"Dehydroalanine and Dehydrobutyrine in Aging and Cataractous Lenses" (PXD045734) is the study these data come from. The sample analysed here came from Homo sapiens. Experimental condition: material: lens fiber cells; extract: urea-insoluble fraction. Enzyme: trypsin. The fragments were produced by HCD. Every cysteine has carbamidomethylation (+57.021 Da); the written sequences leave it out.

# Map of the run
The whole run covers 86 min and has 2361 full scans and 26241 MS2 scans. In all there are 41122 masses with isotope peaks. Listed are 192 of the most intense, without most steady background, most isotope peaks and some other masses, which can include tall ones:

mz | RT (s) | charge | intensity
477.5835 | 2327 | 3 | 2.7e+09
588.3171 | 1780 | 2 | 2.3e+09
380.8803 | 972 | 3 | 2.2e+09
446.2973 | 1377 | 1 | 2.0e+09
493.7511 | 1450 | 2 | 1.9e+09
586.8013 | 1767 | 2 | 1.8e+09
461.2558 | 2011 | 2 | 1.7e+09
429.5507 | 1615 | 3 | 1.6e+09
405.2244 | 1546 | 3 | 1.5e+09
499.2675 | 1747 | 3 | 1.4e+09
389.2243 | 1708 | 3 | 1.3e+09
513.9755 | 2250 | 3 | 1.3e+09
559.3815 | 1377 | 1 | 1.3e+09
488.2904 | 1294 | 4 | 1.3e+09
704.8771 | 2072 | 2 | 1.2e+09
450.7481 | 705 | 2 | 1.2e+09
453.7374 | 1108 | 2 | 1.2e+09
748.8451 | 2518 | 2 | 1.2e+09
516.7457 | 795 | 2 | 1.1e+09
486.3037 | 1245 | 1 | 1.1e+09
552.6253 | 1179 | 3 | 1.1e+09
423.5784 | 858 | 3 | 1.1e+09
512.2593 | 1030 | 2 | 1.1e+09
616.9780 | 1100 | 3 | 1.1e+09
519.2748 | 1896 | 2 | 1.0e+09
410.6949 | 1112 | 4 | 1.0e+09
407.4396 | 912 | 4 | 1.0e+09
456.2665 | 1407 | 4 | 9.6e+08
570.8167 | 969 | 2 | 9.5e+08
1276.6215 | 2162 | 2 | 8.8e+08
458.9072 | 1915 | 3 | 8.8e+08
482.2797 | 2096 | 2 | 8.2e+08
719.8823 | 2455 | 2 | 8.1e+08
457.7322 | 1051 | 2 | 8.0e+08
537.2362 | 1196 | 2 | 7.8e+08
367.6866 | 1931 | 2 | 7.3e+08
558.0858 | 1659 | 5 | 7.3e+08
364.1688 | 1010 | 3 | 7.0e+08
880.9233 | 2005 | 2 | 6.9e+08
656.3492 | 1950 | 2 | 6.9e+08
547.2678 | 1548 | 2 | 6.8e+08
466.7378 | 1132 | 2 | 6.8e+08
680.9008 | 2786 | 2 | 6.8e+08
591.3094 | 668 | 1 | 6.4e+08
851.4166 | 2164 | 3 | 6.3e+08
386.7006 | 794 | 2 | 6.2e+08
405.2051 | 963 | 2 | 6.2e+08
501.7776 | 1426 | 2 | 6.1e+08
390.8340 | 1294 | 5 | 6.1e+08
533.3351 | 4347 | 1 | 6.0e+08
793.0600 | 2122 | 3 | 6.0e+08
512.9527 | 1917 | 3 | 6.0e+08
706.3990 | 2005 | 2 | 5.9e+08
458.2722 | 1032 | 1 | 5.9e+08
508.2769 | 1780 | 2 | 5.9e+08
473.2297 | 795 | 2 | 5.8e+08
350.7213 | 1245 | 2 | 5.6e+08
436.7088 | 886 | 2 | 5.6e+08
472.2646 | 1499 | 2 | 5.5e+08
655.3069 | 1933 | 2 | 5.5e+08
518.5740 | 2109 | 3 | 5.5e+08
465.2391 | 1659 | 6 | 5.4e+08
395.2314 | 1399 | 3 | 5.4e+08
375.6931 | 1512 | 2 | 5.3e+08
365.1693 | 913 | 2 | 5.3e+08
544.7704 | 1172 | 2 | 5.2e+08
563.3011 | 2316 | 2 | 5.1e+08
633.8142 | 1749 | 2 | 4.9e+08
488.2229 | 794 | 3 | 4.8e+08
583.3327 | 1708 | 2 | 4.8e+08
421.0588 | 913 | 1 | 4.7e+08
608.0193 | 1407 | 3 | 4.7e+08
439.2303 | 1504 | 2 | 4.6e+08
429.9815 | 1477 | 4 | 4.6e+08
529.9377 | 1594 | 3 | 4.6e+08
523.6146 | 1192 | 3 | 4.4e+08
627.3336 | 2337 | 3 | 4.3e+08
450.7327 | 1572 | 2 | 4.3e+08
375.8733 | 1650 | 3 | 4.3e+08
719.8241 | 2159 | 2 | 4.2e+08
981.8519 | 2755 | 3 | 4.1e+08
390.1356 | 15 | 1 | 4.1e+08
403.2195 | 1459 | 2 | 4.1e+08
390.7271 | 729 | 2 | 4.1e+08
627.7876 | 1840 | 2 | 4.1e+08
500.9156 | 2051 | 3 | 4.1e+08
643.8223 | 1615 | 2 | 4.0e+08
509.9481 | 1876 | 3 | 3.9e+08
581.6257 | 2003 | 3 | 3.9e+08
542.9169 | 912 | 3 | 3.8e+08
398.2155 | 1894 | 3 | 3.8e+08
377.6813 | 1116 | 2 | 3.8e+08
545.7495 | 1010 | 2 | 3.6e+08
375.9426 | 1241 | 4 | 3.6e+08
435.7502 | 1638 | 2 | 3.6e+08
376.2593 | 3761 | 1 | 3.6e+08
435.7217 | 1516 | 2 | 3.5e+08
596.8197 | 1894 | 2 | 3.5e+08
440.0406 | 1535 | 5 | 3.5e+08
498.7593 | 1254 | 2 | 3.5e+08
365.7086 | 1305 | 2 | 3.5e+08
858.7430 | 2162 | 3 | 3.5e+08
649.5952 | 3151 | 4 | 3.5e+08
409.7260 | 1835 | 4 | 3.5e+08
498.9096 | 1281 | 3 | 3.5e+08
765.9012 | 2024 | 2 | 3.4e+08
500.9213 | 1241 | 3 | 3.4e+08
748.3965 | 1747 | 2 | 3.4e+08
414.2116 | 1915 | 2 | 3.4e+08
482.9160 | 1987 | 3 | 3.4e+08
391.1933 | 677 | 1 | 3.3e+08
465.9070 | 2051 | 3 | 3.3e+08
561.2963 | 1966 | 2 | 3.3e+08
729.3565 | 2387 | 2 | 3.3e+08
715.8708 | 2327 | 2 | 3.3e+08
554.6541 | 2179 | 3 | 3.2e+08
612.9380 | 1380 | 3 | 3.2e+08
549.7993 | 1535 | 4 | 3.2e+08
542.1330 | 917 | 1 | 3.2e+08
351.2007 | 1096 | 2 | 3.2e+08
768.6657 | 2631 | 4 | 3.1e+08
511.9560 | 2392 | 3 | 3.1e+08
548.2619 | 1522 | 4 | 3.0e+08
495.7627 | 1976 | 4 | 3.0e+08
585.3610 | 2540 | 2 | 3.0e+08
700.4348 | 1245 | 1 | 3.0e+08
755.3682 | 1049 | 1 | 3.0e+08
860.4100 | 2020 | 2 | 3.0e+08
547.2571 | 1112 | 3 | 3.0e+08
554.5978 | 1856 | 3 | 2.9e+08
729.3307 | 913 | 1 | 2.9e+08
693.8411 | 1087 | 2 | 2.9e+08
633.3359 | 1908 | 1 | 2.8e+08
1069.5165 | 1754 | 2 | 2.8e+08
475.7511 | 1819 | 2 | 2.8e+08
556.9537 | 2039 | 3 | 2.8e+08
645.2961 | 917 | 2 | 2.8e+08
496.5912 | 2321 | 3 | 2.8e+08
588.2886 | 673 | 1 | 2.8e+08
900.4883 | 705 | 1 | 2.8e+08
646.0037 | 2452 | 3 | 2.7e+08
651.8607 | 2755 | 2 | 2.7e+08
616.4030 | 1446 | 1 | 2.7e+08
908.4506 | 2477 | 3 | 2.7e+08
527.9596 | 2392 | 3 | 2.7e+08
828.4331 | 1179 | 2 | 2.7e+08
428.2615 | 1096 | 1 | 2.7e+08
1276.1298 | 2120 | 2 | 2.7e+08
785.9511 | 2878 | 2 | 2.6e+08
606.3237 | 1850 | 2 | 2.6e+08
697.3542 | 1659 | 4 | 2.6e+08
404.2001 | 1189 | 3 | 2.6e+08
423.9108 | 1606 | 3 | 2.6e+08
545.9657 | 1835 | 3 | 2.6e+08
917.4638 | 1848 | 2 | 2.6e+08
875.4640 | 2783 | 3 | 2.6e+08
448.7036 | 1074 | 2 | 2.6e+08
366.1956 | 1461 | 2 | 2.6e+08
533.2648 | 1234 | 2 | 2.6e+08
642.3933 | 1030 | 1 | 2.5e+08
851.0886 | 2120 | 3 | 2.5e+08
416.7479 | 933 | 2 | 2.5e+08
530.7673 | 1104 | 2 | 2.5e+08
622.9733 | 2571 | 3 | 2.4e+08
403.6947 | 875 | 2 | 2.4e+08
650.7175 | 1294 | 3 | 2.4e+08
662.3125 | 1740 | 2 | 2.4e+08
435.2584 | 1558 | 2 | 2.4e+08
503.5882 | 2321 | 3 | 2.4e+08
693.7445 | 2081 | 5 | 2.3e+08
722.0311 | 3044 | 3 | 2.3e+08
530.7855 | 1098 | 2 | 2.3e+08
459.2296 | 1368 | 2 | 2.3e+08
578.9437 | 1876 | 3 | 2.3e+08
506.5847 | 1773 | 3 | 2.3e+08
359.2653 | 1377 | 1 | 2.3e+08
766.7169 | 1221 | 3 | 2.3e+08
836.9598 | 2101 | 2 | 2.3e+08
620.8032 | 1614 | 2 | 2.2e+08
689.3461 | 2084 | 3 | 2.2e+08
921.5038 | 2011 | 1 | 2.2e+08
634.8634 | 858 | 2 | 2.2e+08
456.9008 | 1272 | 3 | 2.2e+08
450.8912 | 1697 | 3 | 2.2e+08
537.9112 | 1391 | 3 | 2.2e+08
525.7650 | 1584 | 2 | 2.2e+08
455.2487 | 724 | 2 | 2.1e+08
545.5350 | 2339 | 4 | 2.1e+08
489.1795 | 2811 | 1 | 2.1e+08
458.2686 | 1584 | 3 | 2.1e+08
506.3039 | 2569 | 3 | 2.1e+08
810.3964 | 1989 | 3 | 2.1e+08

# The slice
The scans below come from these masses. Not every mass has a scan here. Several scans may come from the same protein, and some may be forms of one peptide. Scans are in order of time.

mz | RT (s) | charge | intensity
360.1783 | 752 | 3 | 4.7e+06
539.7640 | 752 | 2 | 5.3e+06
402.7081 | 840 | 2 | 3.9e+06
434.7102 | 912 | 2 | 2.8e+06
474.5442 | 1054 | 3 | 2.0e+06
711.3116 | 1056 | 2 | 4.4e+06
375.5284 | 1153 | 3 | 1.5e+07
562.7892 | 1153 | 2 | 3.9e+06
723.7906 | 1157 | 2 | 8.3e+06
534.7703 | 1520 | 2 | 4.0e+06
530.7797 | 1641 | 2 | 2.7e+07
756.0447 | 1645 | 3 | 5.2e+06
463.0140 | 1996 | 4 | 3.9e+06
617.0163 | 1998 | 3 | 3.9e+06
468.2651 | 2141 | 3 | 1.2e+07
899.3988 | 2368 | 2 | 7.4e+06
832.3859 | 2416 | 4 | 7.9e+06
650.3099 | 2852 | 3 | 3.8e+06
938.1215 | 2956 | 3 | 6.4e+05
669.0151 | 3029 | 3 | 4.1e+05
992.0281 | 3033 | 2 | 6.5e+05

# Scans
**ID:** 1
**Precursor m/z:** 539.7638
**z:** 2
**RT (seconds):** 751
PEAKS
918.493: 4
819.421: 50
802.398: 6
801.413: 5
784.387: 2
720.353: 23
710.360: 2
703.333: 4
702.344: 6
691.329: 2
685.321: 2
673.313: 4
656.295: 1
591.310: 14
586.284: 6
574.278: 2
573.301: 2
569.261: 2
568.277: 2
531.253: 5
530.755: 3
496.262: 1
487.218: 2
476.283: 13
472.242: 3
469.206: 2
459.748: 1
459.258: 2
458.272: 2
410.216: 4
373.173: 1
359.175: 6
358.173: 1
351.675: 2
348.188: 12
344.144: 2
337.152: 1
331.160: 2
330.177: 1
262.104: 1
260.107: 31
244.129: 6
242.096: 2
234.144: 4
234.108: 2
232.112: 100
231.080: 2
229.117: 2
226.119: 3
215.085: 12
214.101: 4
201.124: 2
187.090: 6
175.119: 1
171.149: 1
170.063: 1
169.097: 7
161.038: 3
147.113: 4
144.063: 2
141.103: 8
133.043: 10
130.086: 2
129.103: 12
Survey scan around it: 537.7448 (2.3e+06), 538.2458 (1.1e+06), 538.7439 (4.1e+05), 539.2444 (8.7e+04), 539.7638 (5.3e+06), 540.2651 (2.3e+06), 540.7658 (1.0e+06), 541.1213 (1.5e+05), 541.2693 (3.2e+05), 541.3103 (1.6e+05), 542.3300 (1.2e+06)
Interpretation: CVVEDKNSK
Match confidence: 0.99
Fragment assignments: 129.103 is y1-H2O; 130.086 is y1-NH3; 133.043 is a1; 147.113 is y1; 201.124 is int VE-CO; 229.117 is int VE; 232.112 is a2; 234.144 is y2; 242.096 is b2-H2O; 244.129 is int DK; 260.107 is b2; 330.177 is y3-H2O; 331.160 is y3-NH3; 344.144 is int VED; 348.188 is y3; 351.675 is y6-H2O^2+; 358.173 is int DKN; 359.175 is b3; 373.173 is int EDK; 410.216 is y7^2+; 458.272 is y4-H2O; 459.258 is y4-NH3; 459.748 is y8^2+; 472.242 is int VEDK; 476.283 is y4; 487.218 is int EDKN; 530.755 is p-H2O^2+; 531.253 is p-NH3^2+; 573.301 is y5-H2O; 574.278 is y5-NH3; 591.310 is y5; 702.344 is y6-H2O; 703.333 is y6-NH3; 720.353 is y6; 801.413 is y7-H2O; 802.398 is y7-NH3; 819.421 is y7; 918.493 is y8

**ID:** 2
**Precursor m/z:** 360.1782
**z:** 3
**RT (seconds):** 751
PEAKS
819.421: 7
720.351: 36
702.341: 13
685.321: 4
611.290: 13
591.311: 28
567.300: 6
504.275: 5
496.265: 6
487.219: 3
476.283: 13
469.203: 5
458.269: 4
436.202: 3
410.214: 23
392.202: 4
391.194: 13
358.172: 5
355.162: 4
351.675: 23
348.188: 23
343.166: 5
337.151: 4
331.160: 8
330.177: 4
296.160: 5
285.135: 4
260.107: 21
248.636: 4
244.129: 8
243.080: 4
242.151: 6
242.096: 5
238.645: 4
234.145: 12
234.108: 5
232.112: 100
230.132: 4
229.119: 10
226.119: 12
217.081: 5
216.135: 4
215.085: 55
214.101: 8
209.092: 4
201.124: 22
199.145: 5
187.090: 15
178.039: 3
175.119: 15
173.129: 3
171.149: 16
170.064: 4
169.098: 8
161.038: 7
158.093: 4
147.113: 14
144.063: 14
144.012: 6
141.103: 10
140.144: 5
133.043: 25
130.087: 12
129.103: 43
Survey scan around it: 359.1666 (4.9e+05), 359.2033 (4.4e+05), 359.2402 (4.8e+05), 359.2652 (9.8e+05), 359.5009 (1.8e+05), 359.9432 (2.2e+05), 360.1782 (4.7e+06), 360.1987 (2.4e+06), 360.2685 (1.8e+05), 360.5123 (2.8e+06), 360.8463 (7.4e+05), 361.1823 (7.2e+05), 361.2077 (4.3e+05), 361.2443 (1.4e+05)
Same neutral mass as scan 1, in a different charge state and at about the same time. Recurring here: scan 1's y1, y2, y3, y4, y5, y6, y7 and y7^2+.
Interpretation: CVVEDKNSK
Match confidence: 0.99
Fragment assignments: 129.103 is y1-H2O; 130.087 is y1-NH3; 133.043 is a1; 147.113 is y1; 171.149 is int VV-CO; 199.145 is int VV; 201.124 is int VE-CO; 216.135 is y2-H2O; 229.119 is int VE; 230.132 is y4-NH3^2+; 232.112 is a2; 234.145 is y2; 238.645 is y4^2+; 242.096 is b2-H2O; 244.129 is int DK; 260.107 is b2; 296.160 is y5^2+; 330.177 is y3-H2O; 331.160 is y3-NH3; 348.188 is y3; 351.675 is y6-H2O^2+; 358.172 is int DKN; 410.214 is y7^2+; 458.269 is y4-H2O; 476.283 is y4; 487.219 is int EDKN; 591.311 is y5; 702.341 is y6-H2O; 720.351 is y6; 819.421 is y7

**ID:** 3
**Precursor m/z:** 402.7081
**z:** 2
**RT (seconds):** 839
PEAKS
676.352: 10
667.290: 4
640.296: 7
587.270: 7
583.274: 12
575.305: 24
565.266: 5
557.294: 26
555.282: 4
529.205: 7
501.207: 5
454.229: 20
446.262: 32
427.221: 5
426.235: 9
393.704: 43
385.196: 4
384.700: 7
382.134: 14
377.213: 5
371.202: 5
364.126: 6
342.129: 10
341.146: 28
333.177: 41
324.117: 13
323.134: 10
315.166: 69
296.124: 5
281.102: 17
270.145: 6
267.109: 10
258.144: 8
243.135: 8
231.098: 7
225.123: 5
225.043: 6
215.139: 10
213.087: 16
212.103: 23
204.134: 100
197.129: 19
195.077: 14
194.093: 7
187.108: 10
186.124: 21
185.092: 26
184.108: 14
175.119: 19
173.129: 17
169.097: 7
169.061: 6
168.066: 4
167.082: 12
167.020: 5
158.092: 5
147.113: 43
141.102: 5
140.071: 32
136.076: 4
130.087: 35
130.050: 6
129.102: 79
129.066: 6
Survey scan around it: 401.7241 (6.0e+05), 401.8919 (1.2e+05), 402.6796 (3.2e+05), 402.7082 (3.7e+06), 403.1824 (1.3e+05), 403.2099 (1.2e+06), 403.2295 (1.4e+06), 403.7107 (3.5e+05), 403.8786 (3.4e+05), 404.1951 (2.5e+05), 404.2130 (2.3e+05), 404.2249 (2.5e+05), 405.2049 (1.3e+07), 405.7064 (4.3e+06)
Interpretation: QTEIEGK
Match confidence: 0.99
Fragment assignments: 129.102 is y1-H2O; 130.087 is y1-NH3; 147.113 is y1; 186.124 is y2-H2O; 187.108 is y2-NH3; 204.134 is y2; 212.103 is b2-H2O; 213.087 is b2-NH3; 215.139 is int EI-CO; 225.123 is int EI-H2O; 231.098 is int TE; 243.135 is int EI; 315.166 is y3-H2O; 333.177 is y3; 341.146 is b3-H2O; 342.129 is b3-NH3; 393.704 is p-H2O^2+; 446.262 is y4; 454.229 is b4-H2O; 557.294 is y5-H2O; 575.305 is y5; 583.274 is b5-H2O; 640.296 is b6-H2O; 676.352 is y6

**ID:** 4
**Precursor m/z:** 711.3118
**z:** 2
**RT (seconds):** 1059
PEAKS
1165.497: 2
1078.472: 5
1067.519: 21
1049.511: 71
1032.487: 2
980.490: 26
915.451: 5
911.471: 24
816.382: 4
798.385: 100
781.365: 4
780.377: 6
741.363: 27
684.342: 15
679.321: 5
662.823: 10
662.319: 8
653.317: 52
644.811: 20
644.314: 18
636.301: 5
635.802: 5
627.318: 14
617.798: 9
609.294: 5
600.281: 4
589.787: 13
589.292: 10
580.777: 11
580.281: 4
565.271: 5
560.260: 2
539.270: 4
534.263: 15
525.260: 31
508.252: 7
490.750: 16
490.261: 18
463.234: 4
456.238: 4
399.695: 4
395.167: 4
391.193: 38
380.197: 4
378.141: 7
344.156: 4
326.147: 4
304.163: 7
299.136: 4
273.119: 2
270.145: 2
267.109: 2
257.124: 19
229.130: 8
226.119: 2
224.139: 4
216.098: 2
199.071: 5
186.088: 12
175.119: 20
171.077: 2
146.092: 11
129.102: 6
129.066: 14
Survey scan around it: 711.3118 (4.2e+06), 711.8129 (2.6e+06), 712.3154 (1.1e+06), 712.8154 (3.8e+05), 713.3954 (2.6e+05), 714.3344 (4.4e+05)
Interpretation: AGQSS[Phospho]LGGGHVSER
Match confidence: 0.99
Fragment assignments: 129.066 is b2; 175.119 is y1; 186.088 is int GQ; 216.098 is int QS; 229.130 is a3; 257.124 is b3; 273.119 is int GQS; 304.163 is y2; 326.147 is b4-H2O; 344.156 is b4; 391.193 is y3; 399.695 is y8^2+; 456.238 is y9^2+; 490.261 is y4; 490.750 is y10-H3PO4^2+; 534.263 is y11-H3PO4^2+; 627.318 is y5; 662.319 is p-H3PO4^2+; 662.823 is p-H3PO4^2+ isotope; 684.342 is y6; 741.363 is y7; 780.377 is y8-H2O; 781.365 is y8-NH3; 798.385 is y8; 911.471 is y9; 980.490 is y10-H3PO4; 1067.519 is y11-H3PO4; 1078.472 is y10; 1165.497 is y11

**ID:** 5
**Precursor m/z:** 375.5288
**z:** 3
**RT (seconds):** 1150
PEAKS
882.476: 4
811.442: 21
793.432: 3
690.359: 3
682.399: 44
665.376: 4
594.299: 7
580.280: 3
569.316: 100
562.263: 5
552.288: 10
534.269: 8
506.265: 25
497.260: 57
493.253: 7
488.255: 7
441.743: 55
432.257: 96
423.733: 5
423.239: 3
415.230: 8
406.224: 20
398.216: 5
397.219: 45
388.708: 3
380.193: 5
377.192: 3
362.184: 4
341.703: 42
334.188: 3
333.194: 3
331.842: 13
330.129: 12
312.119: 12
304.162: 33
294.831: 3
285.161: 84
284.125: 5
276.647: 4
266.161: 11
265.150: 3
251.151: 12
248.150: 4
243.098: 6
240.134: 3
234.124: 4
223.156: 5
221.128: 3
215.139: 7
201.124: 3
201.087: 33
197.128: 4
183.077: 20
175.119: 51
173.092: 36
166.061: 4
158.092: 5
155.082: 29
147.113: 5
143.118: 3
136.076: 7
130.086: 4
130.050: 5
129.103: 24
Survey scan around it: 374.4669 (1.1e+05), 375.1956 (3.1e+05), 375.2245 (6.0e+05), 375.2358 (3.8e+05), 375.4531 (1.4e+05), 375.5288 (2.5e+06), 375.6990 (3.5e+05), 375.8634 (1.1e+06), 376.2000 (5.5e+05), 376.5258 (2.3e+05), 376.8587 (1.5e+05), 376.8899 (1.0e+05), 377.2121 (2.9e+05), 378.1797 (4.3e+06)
Interpretation: [Acetyl]-AEAELHKER
Match confidence: 0.99
Fragment assignments: 158.092 is y1-NH3; 173.092 is int EA-CO; 175.119 is y1; 183.077 is int EA-H2O; 201.087 is int EA; 223.156 is int LH-CO; 243.098 is b2; 251.151 is int LH; 266.161 is int HK; 276.647 is y4-NH3^2+; 285.161 is y4^2+; 294.831 is y7^3+; 304.162 is y2; 312.119 is int EAE-H2O; 330.129 is int EAE; 333.194 is y5-NH3^2+; 341.703 is y5^2+; 362.184 is int ELH-H2O; 380.193 is int ELH; 397.219 is y6-H2O^2+; 406.224 is y6^2+; 415.230 is y3-NH3; 432.257 is y3; 441.743 is y7^2+; 497.260 is y8-H2O^2+; 506.265 is y8^2+; 552.288 is y4-NH3; 569.316 is y4; 665.376 is y5-NH3; 682.399 is y5; 793.432 is y6-H2O; 811.442 is y6; 882.476 is y7

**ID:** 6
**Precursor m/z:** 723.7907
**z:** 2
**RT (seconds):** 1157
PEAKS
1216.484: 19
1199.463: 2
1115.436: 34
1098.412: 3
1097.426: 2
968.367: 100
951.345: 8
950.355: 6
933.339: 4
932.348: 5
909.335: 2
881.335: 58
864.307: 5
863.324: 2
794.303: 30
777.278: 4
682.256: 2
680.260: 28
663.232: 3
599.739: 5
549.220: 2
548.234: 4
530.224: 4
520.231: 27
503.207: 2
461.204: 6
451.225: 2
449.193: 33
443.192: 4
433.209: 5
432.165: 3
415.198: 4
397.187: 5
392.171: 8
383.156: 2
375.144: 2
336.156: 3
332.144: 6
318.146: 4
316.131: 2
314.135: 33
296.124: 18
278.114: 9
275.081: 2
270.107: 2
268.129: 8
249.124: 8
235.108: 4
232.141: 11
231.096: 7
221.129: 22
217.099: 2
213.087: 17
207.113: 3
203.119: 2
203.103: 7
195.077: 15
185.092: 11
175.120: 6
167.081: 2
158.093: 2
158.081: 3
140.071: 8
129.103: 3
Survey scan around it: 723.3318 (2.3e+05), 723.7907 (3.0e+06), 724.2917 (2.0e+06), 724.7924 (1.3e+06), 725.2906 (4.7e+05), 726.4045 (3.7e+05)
Interpretation: ETTFSSNCAGCGR
Match confidence: 0.99
Fragment assignments: 158.093 is y1-NH3; 175.120 is y1; 203.103 is a2; 207.113 is int FS-CO; 213.087 is b2-H2O; 217.099 is int FS-H2O; 221.129 is int TF-CO; 231.096 is b2; 232.141 is y2; 235.108 is int FS; 249.124 is int TF; 275.081 is int NC; 314.135 is b3-H2O; 318.146 is int TFS-H2O; 332.144 is b3; 336.156 is int TFS; 375.144 is y3-NH3; 392.171 is y3; 432.165 is y4-NH3; 449.193 is y4; 461.204 is b4-H2O; 503.207 is y5-NH3; 520.231 is y5; 548.234 is b5-H2O; 549.220 is y10-H2O^2+; 599.739 is y11-H2O^2+; 663.232 is y6-NH3; 680.260 is y6; 777.278 is y7-NH3; 794.303 is y7; 863.324 is y8-H2O; 864.307 is y8-NH3; 881.335 is y8; 909.335 is b8-H2O; 950.355 is y9-H2O; 951.345 is y9-NH3; 968.367 is y9; 1097.426 is y10-H2O; 1098.412 is y10-NH3; 1115.436 is y10; 1199.463 is y11-NH3; 1216.484 is y11

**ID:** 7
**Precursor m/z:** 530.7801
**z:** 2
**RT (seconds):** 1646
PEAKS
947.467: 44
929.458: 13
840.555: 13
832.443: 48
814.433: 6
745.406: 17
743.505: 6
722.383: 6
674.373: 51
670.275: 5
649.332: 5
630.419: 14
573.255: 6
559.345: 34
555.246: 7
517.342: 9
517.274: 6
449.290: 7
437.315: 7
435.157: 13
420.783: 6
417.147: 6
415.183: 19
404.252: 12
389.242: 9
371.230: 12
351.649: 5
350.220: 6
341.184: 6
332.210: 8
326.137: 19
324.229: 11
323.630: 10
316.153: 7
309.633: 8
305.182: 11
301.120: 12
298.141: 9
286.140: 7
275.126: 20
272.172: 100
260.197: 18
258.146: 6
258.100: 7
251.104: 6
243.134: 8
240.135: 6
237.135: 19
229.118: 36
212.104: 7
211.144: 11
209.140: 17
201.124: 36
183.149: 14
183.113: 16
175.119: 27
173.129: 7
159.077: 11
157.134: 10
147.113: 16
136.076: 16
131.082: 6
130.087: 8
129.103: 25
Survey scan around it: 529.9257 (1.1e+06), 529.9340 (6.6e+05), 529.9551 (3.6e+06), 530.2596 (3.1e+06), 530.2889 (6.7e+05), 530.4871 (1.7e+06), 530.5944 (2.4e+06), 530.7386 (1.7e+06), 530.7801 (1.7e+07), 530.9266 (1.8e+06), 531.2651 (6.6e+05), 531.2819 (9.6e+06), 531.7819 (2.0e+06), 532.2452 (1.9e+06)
Interpretation: IN[Deamidated]SAN[Deamidated]GLEIK
Match confidence: 0.99
Fragment assignments: 129.103 is y1-H2O; 130.087 is y1-NH3; 147.113 is y1; 201.124 is a2; 229.118 is b2; 260.197 is y2; 286.140 is int N[Deamidated]GL; 298.141 is b3-H2O; 316.153 is b3; 371.230 is y3-H2O; 389.242 is y3; 415.183 is int N[Deamidated]GLE; 559.345 is y5; 674.373 is y6; 745.406 is y7; 814.433 is y8-H2O; 832.443 is y8; 929.458 is y9-H2O; 947.467 is y9

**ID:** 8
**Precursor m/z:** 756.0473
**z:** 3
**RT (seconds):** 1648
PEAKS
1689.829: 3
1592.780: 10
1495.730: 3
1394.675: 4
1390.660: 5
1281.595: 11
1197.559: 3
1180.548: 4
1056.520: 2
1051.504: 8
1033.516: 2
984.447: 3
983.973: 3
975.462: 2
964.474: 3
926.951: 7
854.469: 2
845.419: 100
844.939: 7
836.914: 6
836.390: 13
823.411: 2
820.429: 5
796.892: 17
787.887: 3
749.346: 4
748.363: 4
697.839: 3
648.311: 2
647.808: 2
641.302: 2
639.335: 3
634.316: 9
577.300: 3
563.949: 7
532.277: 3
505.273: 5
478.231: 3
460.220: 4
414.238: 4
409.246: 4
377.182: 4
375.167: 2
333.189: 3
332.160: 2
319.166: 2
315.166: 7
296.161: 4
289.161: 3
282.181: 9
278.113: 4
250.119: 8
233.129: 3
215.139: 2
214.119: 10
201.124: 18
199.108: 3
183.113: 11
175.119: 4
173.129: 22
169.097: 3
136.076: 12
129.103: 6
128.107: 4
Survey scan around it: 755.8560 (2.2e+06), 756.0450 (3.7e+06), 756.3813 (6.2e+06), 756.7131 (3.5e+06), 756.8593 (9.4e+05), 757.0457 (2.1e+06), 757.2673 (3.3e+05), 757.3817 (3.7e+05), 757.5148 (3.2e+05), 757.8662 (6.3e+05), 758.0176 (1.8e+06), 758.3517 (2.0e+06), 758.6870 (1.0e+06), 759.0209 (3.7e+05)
Interpretation: VTVNYPPTITESKSN[Deamidated]EATTGR
Match confidence: 0.99
Fragment assignments: 136.076 is Imm-Y; 173.129 is a2; 175.119 is y1; 183.113 is b2-H2O; 199.108 is int PT; 201.124 is b2; 214.119 is int VN; 215.139 is int TI; 250.119 is int NY-CO; 278.113 is int NY; 282.181 is b3-H2O; 296.161 is int PPT; 315.166 is int TVN; 333.189 is y3; 375.167 is int NYP; 377.182 is int VNY; 409.246 is int PPTI; 414.238 is b4; 478.231 is int TVNY; 505.273 is y5; 577.300 is b5; 634.316 is y6; 639.335 is int PPTITE; 641.302 is y12^2+; 697.839 is y13^2+; 748.363 is y14^2+; 749.346 is y7; 787.887 is y15-H2O^2+; 796.892 is y15^2+; 836.914 is y16-NH3^2+; 845.419 is y16^2+; 926.951 is y17^2+; 964.474 is y9; 975.462 is y18-NH3^2+; 983.973 is y18^2+; 1033.516 is y19^2+; 1051.504 is y10; 1180.548 is y11; 1281.595 is y12; 1394.675 is y13; 1495.730 is y14; 1592.780 is y15; 1689.829 is y16

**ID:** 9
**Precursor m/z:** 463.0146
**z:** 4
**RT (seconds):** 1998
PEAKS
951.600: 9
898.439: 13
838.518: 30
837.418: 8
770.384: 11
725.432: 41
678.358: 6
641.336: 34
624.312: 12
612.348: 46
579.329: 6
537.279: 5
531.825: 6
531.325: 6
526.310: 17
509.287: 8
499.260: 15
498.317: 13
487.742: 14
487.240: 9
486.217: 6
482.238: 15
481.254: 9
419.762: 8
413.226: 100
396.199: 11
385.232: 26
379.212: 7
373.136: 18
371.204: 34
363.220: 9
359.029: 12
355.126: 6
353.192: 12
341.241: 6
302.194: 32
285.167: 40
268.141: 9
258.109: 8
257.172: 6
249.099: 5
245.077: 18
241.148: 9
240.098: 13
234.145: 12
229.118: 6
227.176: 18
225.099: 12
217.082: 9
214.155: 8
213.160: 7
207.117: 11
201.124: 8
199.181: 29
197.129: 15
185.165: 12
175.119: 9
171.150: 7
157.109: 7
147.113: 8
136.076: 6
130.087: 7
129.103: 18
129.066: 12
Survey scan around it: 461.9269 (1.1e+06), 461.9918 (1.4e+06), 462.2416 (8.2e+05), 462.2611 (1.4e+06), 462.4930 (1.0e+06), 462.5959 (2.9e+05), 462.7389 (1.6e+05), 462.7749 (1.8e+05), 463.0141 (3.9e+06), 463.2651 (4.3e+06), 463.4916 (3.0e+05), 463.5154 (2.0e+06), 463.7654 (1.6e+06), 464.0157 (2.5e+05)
Interpretation: RQQLDEQILLLQHSK
Match confidence: 0.99
Fragment assignments: 129.103 is y1-H2O; 130.087 is y1-NH3; 147.113 is y1; 199.181 is int IL-CO; 201.124 is int LD-CO; 207.117 is b3^2+; 217.082 is int DE-CO; 225.099 is int HS; 227.176 is int IL; 229.118 is int LD; 234.145 is y2; 240.098 is int EQ-H2O; 245.077 is int DE; 257.172 is a2; 258.109 is int EQ; 268.141 is b2-NH3; 285.167 is b2; 353.192 is y3-H2O; 355.126 is int DEQ-H2O; 363.220 is y6^2+; 371.204 is y3; 373.136 is int DEQ; 379.212 is int LQH; 385.232 is a3; 396.199 is b3-NH3; 413.226 is b3; 419.762 is y7^2+; 481.254 is y4-H2O; 482.238 is y4-NH3; 486.217 is int QLDE; 498.317 is a4; 499.260 is y4; 509.287 is b4-NH3; 526.310 is b4; 531.325 is y9-H2O^2+; 531.825 is y9-NH3^2+; 612.348 is y5; 624.312 is b5-NH3; 641.336 is b5; 725.432 is y6; 770.384 is b6; 838.518 is y7; 898.439 is b7; 951.600 is y8

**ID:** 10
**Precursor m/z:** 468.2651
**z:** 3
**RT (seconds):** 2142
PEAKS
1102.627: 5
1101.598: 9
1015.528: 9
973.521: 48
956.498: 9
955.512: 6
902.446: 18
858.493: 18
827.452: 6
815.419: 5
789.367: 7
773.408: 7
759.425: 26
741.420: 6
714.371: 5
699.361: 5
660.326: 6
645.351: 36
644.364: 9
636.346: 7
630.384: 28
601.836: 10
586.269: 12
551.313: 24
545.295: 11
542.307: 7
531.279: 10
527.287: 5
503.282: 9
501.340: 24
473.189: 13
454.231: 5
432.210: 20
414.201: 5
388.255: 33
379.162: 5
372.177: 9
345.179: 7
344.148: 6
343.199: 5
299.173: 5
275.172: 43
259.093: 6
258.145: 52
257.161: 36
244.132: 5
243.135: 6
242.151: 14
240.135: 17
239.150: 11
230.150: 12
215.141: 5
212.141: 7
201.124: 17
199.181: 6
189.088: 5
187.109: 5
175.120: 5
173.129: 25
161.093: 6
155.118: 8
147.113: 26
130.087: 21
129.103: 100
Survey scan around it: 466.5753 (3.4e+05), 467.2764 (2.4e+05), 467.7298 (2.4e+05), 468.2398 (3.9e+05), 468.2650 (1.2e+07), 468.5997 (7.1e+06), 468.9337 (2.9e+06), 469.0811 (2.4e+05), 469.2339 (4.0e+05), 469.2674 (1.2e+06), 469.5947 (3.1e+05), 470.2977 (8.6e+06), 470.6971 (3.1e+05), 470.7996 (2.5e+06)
Interpretation: LSTKDVEELIQK
Match confidence: 0.99
Fragment assignments: 129.103 is y1-H2O; 130.087 is y1-NH3; 147.113 is y1; 161.093 is int ST-CO; 173.129 is a2; 189.088 is int ST; 201.124 is b2; 212.141 is int TK-H2O; 215.141 is int EL-CO; 230.150 is int TK; 242.151 is int IQ; 243.135 is int EL; 244.132 is int KD; 257.161 is y2-H2O; 258.145 is y2-NH3; 259.093 is int EE; 275.172 is y2; 343.199 is int KDV; 344.148 is int DVE; 345.179 is int TKD; 372.177 is int EEL; 388.255 is y3; 432.210 is int STKD; 473.189 is int DVEE; 501.340 is y4; 527.287 is b5-H2O; 542.307 is y9-H2O^2+; 545.295 is b5; 551.313 is y9^2+; 601.836 is y10^2+; 630.384 is y5; 636.346 is y11-H2O^2+; 644.364 is b6; 645.351 is y11^2+; 741.420 is y6-H2O; 759.425 is y6; 773.408 is b7; 858.493 is y7; 902.446 is b8; 955.512 is y8-H2O; 956.498 is y8-NH3; 973.521 is y8; 1015.528 is b9

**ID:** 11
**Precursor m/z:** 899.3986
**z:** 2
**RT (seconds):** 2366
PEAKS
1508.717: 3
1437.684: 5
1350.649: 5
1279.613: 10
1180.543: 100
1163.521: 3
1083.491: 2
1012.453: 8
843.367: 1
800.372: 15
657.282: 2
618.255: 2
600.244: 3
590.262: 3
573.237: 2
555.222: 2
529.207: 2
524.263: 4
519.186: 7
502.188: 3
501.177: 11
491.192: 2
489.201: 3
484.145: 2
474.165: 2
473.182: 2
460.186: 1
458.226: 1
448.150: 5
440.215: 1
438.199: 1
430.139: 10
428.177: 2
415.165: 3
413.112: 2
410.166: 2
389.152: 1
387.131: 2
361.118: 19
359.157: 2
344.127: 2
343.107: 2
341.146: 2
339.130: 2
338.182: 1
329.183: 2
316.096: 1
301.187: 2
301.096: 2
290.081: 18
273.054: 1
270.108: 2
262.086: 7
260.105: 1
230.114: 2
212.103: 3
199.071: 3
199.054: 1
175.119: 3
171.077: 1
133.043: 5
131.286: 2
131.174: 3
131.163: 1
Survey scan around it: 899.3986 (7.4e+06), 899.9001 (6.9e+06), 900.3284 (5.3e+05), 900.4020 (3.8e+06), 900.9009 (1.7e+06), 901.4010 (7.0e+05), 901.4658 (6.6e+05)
Interpretation: CEASAVPAPDFEWYR
Match confidence: 0.99
Fragment assignments: 133.043 is a1; 175.119 is y1; 212.103 is int ASA-H2O; 230.114 is int ASA; 262.086 is a2; 290.081 is b2; 329.183 is int ASAV; 338.182 is y2; 343.107 is b3-H2O; 359.157 is int EASA; 361.118 is b3; 430.139 is b4-H2O; 448.150 is b4; 489.201 is int PDFE; 491.192 is a5; 501.177 is b5-H2O; 519.186 is b5; 524.263 is y3; 590.262 is a6; 600.244 is b6-H2O; 618.255 is b6; 800.372 is y5; 1012.453 is y7; 1083.491 is y8; 1163.521 is y9-NH3; 1180.543 is y9; 1279.613 is y10; 1350.649 is y11; 1437.684 is y12; 1508.717 is y13

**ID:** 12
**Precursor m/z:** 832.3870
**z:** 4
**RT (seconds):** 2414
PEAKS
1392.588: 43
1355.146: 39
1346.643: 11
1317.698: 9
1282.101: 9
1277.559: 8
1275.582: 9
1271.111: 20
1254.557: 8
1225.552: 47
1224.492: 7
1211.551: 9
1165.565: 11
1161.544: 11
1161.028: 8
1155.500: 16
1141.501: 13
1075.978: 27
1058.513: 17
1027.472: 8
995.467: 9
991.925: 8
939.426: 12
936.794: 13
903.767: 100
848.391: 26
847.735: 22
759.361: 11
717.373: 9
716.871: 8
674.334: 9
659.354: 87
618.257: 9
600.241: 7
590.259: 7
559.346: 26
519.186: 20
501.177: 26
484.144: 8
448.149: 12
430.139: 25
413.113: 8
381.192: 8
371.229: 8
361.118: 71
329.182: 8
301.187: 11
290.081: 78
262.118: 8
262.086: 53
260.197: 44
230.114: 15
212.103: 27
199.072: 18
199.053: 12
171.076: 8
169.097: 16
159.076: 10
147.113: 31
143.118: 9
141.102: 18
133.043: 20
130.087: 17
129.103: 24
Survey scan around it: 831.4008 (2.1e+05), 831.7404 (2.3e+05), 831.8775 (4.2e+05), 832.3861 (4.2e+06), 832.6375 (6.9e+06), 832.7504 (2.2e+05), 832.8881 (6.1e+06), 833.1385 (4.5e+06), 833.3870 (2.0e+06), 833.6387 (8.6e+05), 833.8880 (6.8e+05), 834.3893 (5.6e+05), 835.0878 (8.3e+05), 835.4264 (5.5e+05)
Against scan 7, the neutral mass is about 2265.97 Da heavier. Recurring here: scan 7's y1, y2 and y5.
Interpretation: CEASAVPAPDFEWYRDDTRIN[Deamidated]SAN[Deamidated]GLEIK
Match confidence: 0.80
Alternative assignments: none of these - 0.20
Fragment assignments: 129.103 is y1-H2O; 130.087 is y1-NH3; 133.043 is a1; 141.102 is int PA-CO; 147.113 is y1; 159.076 is int AS; 169.097 is int PA; 212.103 is int ASA-H2O; 230.114 is int ASA; 260.197 is y2; 262.086 is a2; 290.081 is b2; 329.182 is int ASAV; 361.118 is b3; 371.229 is y3-H2O; 430.139 is b4-H2O; 448.149 is b4; 501.177 is b5-H2O; 519.186 is b5; 559.346 is y5; 590.259 is a6; 600.241 is b6-H2O; 618.257 is b6; 659.354 is y12^2+; 716.871 is y13^2+; 717.373 is y13^2+ isotope; 847.735 is y21^3+; 903.767 is y23^3+; 936.794 is y24^3+; 1271.111 is y21^2+; 1317.698 is y12; 1346.643 is y23-NH3^2+; 1355.146 is y23^2+

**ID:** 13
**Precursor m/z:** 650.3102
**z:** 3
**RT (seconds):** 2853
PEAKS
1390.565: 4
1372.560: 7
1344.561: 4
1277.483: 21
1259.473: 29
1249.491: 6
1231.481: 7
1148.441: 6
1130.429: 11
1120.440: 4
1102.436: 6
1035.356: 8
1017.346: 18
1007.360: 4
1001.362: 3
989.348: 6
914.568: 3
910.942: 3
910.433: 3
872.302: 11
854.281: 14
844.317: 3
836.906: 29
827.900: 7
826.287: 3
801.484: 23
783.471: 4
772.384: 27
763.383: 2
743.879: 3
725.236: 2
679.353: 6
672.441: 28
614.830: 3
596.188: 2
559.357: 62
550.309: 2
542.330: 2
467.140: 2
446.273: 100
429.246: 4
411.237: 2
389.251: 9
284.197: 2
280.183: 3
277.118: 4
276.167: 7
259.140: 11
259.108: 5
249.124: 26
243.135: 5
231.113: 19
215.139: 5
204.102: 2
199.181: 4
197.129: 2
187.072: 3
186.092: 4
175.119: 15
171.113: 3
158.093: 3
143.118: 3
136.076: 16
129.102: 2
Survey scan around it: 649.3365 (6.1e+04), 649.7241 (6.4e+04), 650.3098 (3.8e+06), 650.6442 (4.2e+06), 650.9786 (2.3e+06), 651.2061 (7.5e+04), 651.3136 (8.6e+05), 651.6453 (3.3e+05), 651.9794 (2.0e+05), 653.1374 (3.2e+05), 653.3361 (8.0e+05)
Interpretation: no reliable match

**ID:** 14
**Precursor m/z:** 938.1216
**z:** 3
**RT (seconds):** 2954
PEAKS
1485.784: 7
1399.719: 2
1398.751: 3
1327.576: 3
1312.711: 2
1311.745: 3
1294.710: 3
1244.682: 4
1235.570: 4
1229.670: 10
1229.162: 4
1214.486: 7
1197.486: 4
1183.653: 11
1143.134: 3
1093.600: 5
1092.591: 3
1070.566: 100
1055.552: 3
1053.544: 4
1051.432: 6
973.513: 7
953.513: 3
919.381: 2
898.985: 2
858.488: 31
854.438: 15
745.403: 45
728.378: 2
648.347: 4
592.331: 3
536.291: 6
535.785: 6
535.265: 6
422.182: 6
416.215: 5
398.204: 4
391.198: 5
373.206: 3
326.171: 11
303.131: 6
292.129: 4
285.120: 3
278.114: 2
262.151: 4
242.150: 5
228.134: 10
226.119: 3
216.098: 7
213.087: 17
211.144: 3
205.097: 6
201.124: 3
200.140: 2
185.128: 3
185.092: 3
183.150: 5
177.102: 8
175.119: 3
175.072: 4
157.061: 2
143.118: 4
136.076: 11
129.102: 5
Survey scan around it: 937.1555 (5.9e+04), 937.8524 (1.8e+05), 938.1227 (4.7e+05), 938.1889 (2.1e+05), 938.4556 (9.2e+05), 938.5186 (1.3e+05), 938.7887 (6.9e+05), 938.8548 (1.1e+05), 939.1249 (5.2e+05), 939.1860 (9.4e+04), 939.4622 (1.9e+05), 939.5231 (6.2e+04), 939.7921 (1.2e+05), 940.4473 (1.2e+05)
Interpretation: GFSSTDGDAVNYISSQLPDLPILCSR
Match confidence: 0.99
Fragment assignments: 136.076 is Imm-Y; 157.061 is int SS-H2O; 175.072 is int SS; 175.119 is y1; 177.102 is a2; 183.150 is int LP-CO; 185.092 is int PD-CO; 201.124 is int IS; 205.097 is b2; 211.144 is int LP; 213.087 is int PD; 216.098 is int SQ; 242.150 is int QL; 262.151 is y2; 278.114 is int NY; 285.120 is int SSQ-H2O; 292.129 is b3; 303.131 is int SSQ; 326.171 is int LPD; 373.206 is y6^2+; 391.198 is int NYI; 416.215 is int ISSQ; 422.182 is y3; 535.265 is y4; 535.785 is y9^2+; 536.291 is y9^2+ isotope; 592.331 is y10^2+; 648.347 is y5; 728.378 is y6-NH3; 745.403 is y6; 858.488 is y7; 919.381 is b10-H2O; 973.513 is y8; 1051.432 is b11; 1053.544 is y9-NH3; 1070.566 is y9; 1183.653 is y10; 1214.486 is b12; 1327.576 is b13; 1398.751 is y12; 1485.784 is y13

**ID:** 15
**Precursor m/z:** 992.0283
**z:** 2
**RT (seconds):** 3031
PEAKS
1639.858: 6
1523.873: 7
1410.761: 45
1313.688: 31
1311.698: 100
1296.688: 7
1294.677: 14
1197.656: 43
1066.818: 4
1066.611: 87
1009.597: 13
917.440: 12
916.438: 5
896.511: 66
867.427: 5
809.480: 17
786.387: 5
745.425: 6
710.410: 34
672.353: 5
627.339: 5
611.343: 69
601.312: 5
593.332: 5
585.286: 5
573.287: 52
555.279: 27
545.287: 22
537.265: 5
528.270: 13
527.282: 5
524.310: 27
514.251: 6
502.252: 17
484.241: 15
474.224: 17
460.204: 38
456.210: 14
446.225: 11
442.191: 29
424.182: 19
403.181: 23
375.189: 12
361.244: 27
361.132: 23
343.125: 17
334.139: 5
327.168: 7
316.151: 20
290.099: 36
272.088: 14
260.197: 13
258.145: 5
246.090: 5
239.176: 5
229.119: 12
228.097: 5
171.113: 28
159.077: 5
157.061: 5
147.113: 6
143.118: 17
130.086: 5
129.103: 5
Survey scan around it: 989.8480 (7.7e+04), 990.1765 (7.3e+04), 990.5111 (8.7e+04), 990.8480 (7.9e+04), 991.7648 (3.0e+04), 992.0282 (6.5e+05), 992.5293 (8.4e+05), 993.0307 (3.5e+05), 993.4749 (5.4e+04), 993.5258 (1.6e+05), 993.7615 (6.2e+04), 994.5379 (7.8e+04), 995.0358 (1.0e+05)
Interpretation: VASSDLVNMGISVVSYTLK
Match confidence: 0.99
Fragment assignments: 129.103 is y1-H2O; 130.086 is y1-NH3; 143.118 is a2; 147.113 is y1; 159.077 is int AS; 171.113 is b2; 229.119 is int DL; 246.090 is int NM; 258.145 is b3; 260.197 is y2; 272.088 is int SSD-H2O; 290.099 is int SSD; 316.151 is int SDL; 327.168 is b4-H2O; 361.244 is y3; 403.181 is int SSDL; 442.191 is b5-H2O; 460.204 is b5; 524.310 is y4; 555.279 is b6-H2O; 573.287 is b6; 593.332 is y5-H2O; 611.343 is y5; 672.353 is b7; 710.410 is y6; 786.387 is b8; 809.480 is y7; 896.511 is y8; 917.440 is b9; 1009.597 is y9; 1066.611 is y10; 1197.656 is y11; 1294.677 is y12-NH3; 1311.698 is y12; 1410.761 is y13; 1523.873 is y14

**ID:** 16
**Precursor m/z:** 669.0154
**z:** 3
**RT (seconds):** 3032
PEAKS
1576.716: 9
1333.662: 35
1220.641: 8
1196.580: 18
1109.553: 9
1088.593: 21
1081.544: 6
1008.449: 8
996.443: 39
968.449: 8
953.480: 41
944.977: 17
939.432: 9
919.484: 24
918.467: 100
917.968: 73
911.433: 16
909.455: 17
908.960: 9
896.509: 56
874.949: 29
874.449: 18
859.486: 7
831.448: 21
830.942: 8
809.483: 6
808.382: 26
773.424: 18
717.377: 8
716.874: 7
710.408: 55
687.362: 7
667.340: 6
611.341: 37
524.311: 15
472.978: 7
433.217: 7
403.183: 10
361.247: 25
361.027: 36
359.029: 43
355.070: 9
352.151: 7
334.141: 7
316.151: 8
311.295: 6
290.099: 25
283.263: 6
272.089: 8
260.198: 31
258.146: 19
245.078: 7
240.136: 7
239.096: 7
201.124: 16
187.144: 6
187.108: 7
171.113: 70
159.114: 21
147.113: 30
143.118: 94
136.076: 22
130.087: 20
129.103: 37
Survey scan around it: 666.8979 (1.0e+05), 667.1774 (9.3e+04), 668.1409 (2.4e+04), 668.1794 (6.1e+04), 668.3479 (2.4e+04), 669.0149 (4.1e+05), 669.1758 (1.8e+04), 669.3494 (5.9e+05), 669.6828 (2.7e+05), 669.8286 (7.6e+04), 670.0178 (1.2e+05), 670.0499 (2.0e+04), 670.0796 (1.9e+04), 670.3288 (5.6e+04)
Interpretation: no confident match

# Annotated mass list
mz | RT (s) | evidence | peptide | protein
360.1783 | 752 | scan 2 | CVVEDKNSK | LSAMP
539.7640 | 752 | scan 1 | CVVEDKNSK | LSAMP
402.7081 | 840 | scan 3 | QTEIEGK | PALM2AKAP2 (or a close relative)
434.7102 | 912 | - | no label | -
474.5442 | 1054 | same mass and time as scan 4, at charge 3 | AGQSS[Phospho]LGGGHVSER | PALM2AKAP2 (or a close relative)
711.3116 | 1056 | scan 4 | AGQSS[Phospho]LGGGHVSER | PALM2AKAP2 (or a close relative)
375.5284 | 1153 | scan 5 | [Acetyl]-AEAELHKER | PALM2AKAP2 (or a close relative)
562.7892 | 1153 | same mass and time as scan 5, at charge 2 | [Acetyl]-AEAELHKER | PALM2AKAP2 (or a close relative)
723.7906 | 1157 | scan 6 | ETTFSSNCAGCGR | ABLIM1
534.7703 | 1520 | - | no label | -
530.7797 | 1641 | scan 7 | IN[Deamidated]SAN[Deamidated]GLEIK | LSAMP
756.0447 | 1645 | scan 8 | VTVNYPPTITESKSN[Deamidated]EATTGR | LSAMP
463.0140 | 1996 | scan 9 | RQQLDEQILLLQHSK | PALM2AKAP2 (or a close relative)
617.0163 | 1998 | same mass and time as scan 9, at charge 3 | RQQLDEQILLLQHSK | PALM2AKAP2 (or a close relative)
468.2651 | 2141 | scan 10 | LSTKDVEELIQK | PALM2AKAP2 (or a close relative)
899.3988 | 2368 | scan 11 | CEASAVPAPDFEWYR | LSAMP
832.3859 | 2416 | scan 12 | CEASAVPAPDFEWYRDDTRIN[Deamidated]SAN[Deamidated]GLEIK (uncertain) | LSAMP, if the peptide is right
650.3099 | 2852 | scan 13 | no label | -
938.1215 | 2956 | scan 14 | GFSSTDGDAVNYISSQLPDLPILCSR | PALM2AKAP2 (or a close relative)
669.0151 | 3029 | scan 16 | no label | -
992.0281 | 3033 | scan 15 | VASSDLVNMGISVVSYTLK | FLOT1

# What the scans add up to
- Scans 1, 2, 7, 8 and 11: 4 peptides of Limbic system-associated membrane protein (LSAMP, Q13449). These scans cover residues 53-61, 213-233, 239-253 and 258-267 of its 338 residues. Scan 12 may belong here too.
- Scans 3, 4, 5, 9, 10 and 14: 6 peptides of Isoform 6 of PALM2-AKAP2 fusion protein (PALM2AKAP2, Q9Y2D5-8). These scans cover residues 2-10, 21-42, 125-150 and 228-253 of its 411 residues. Each could also come from a close relative.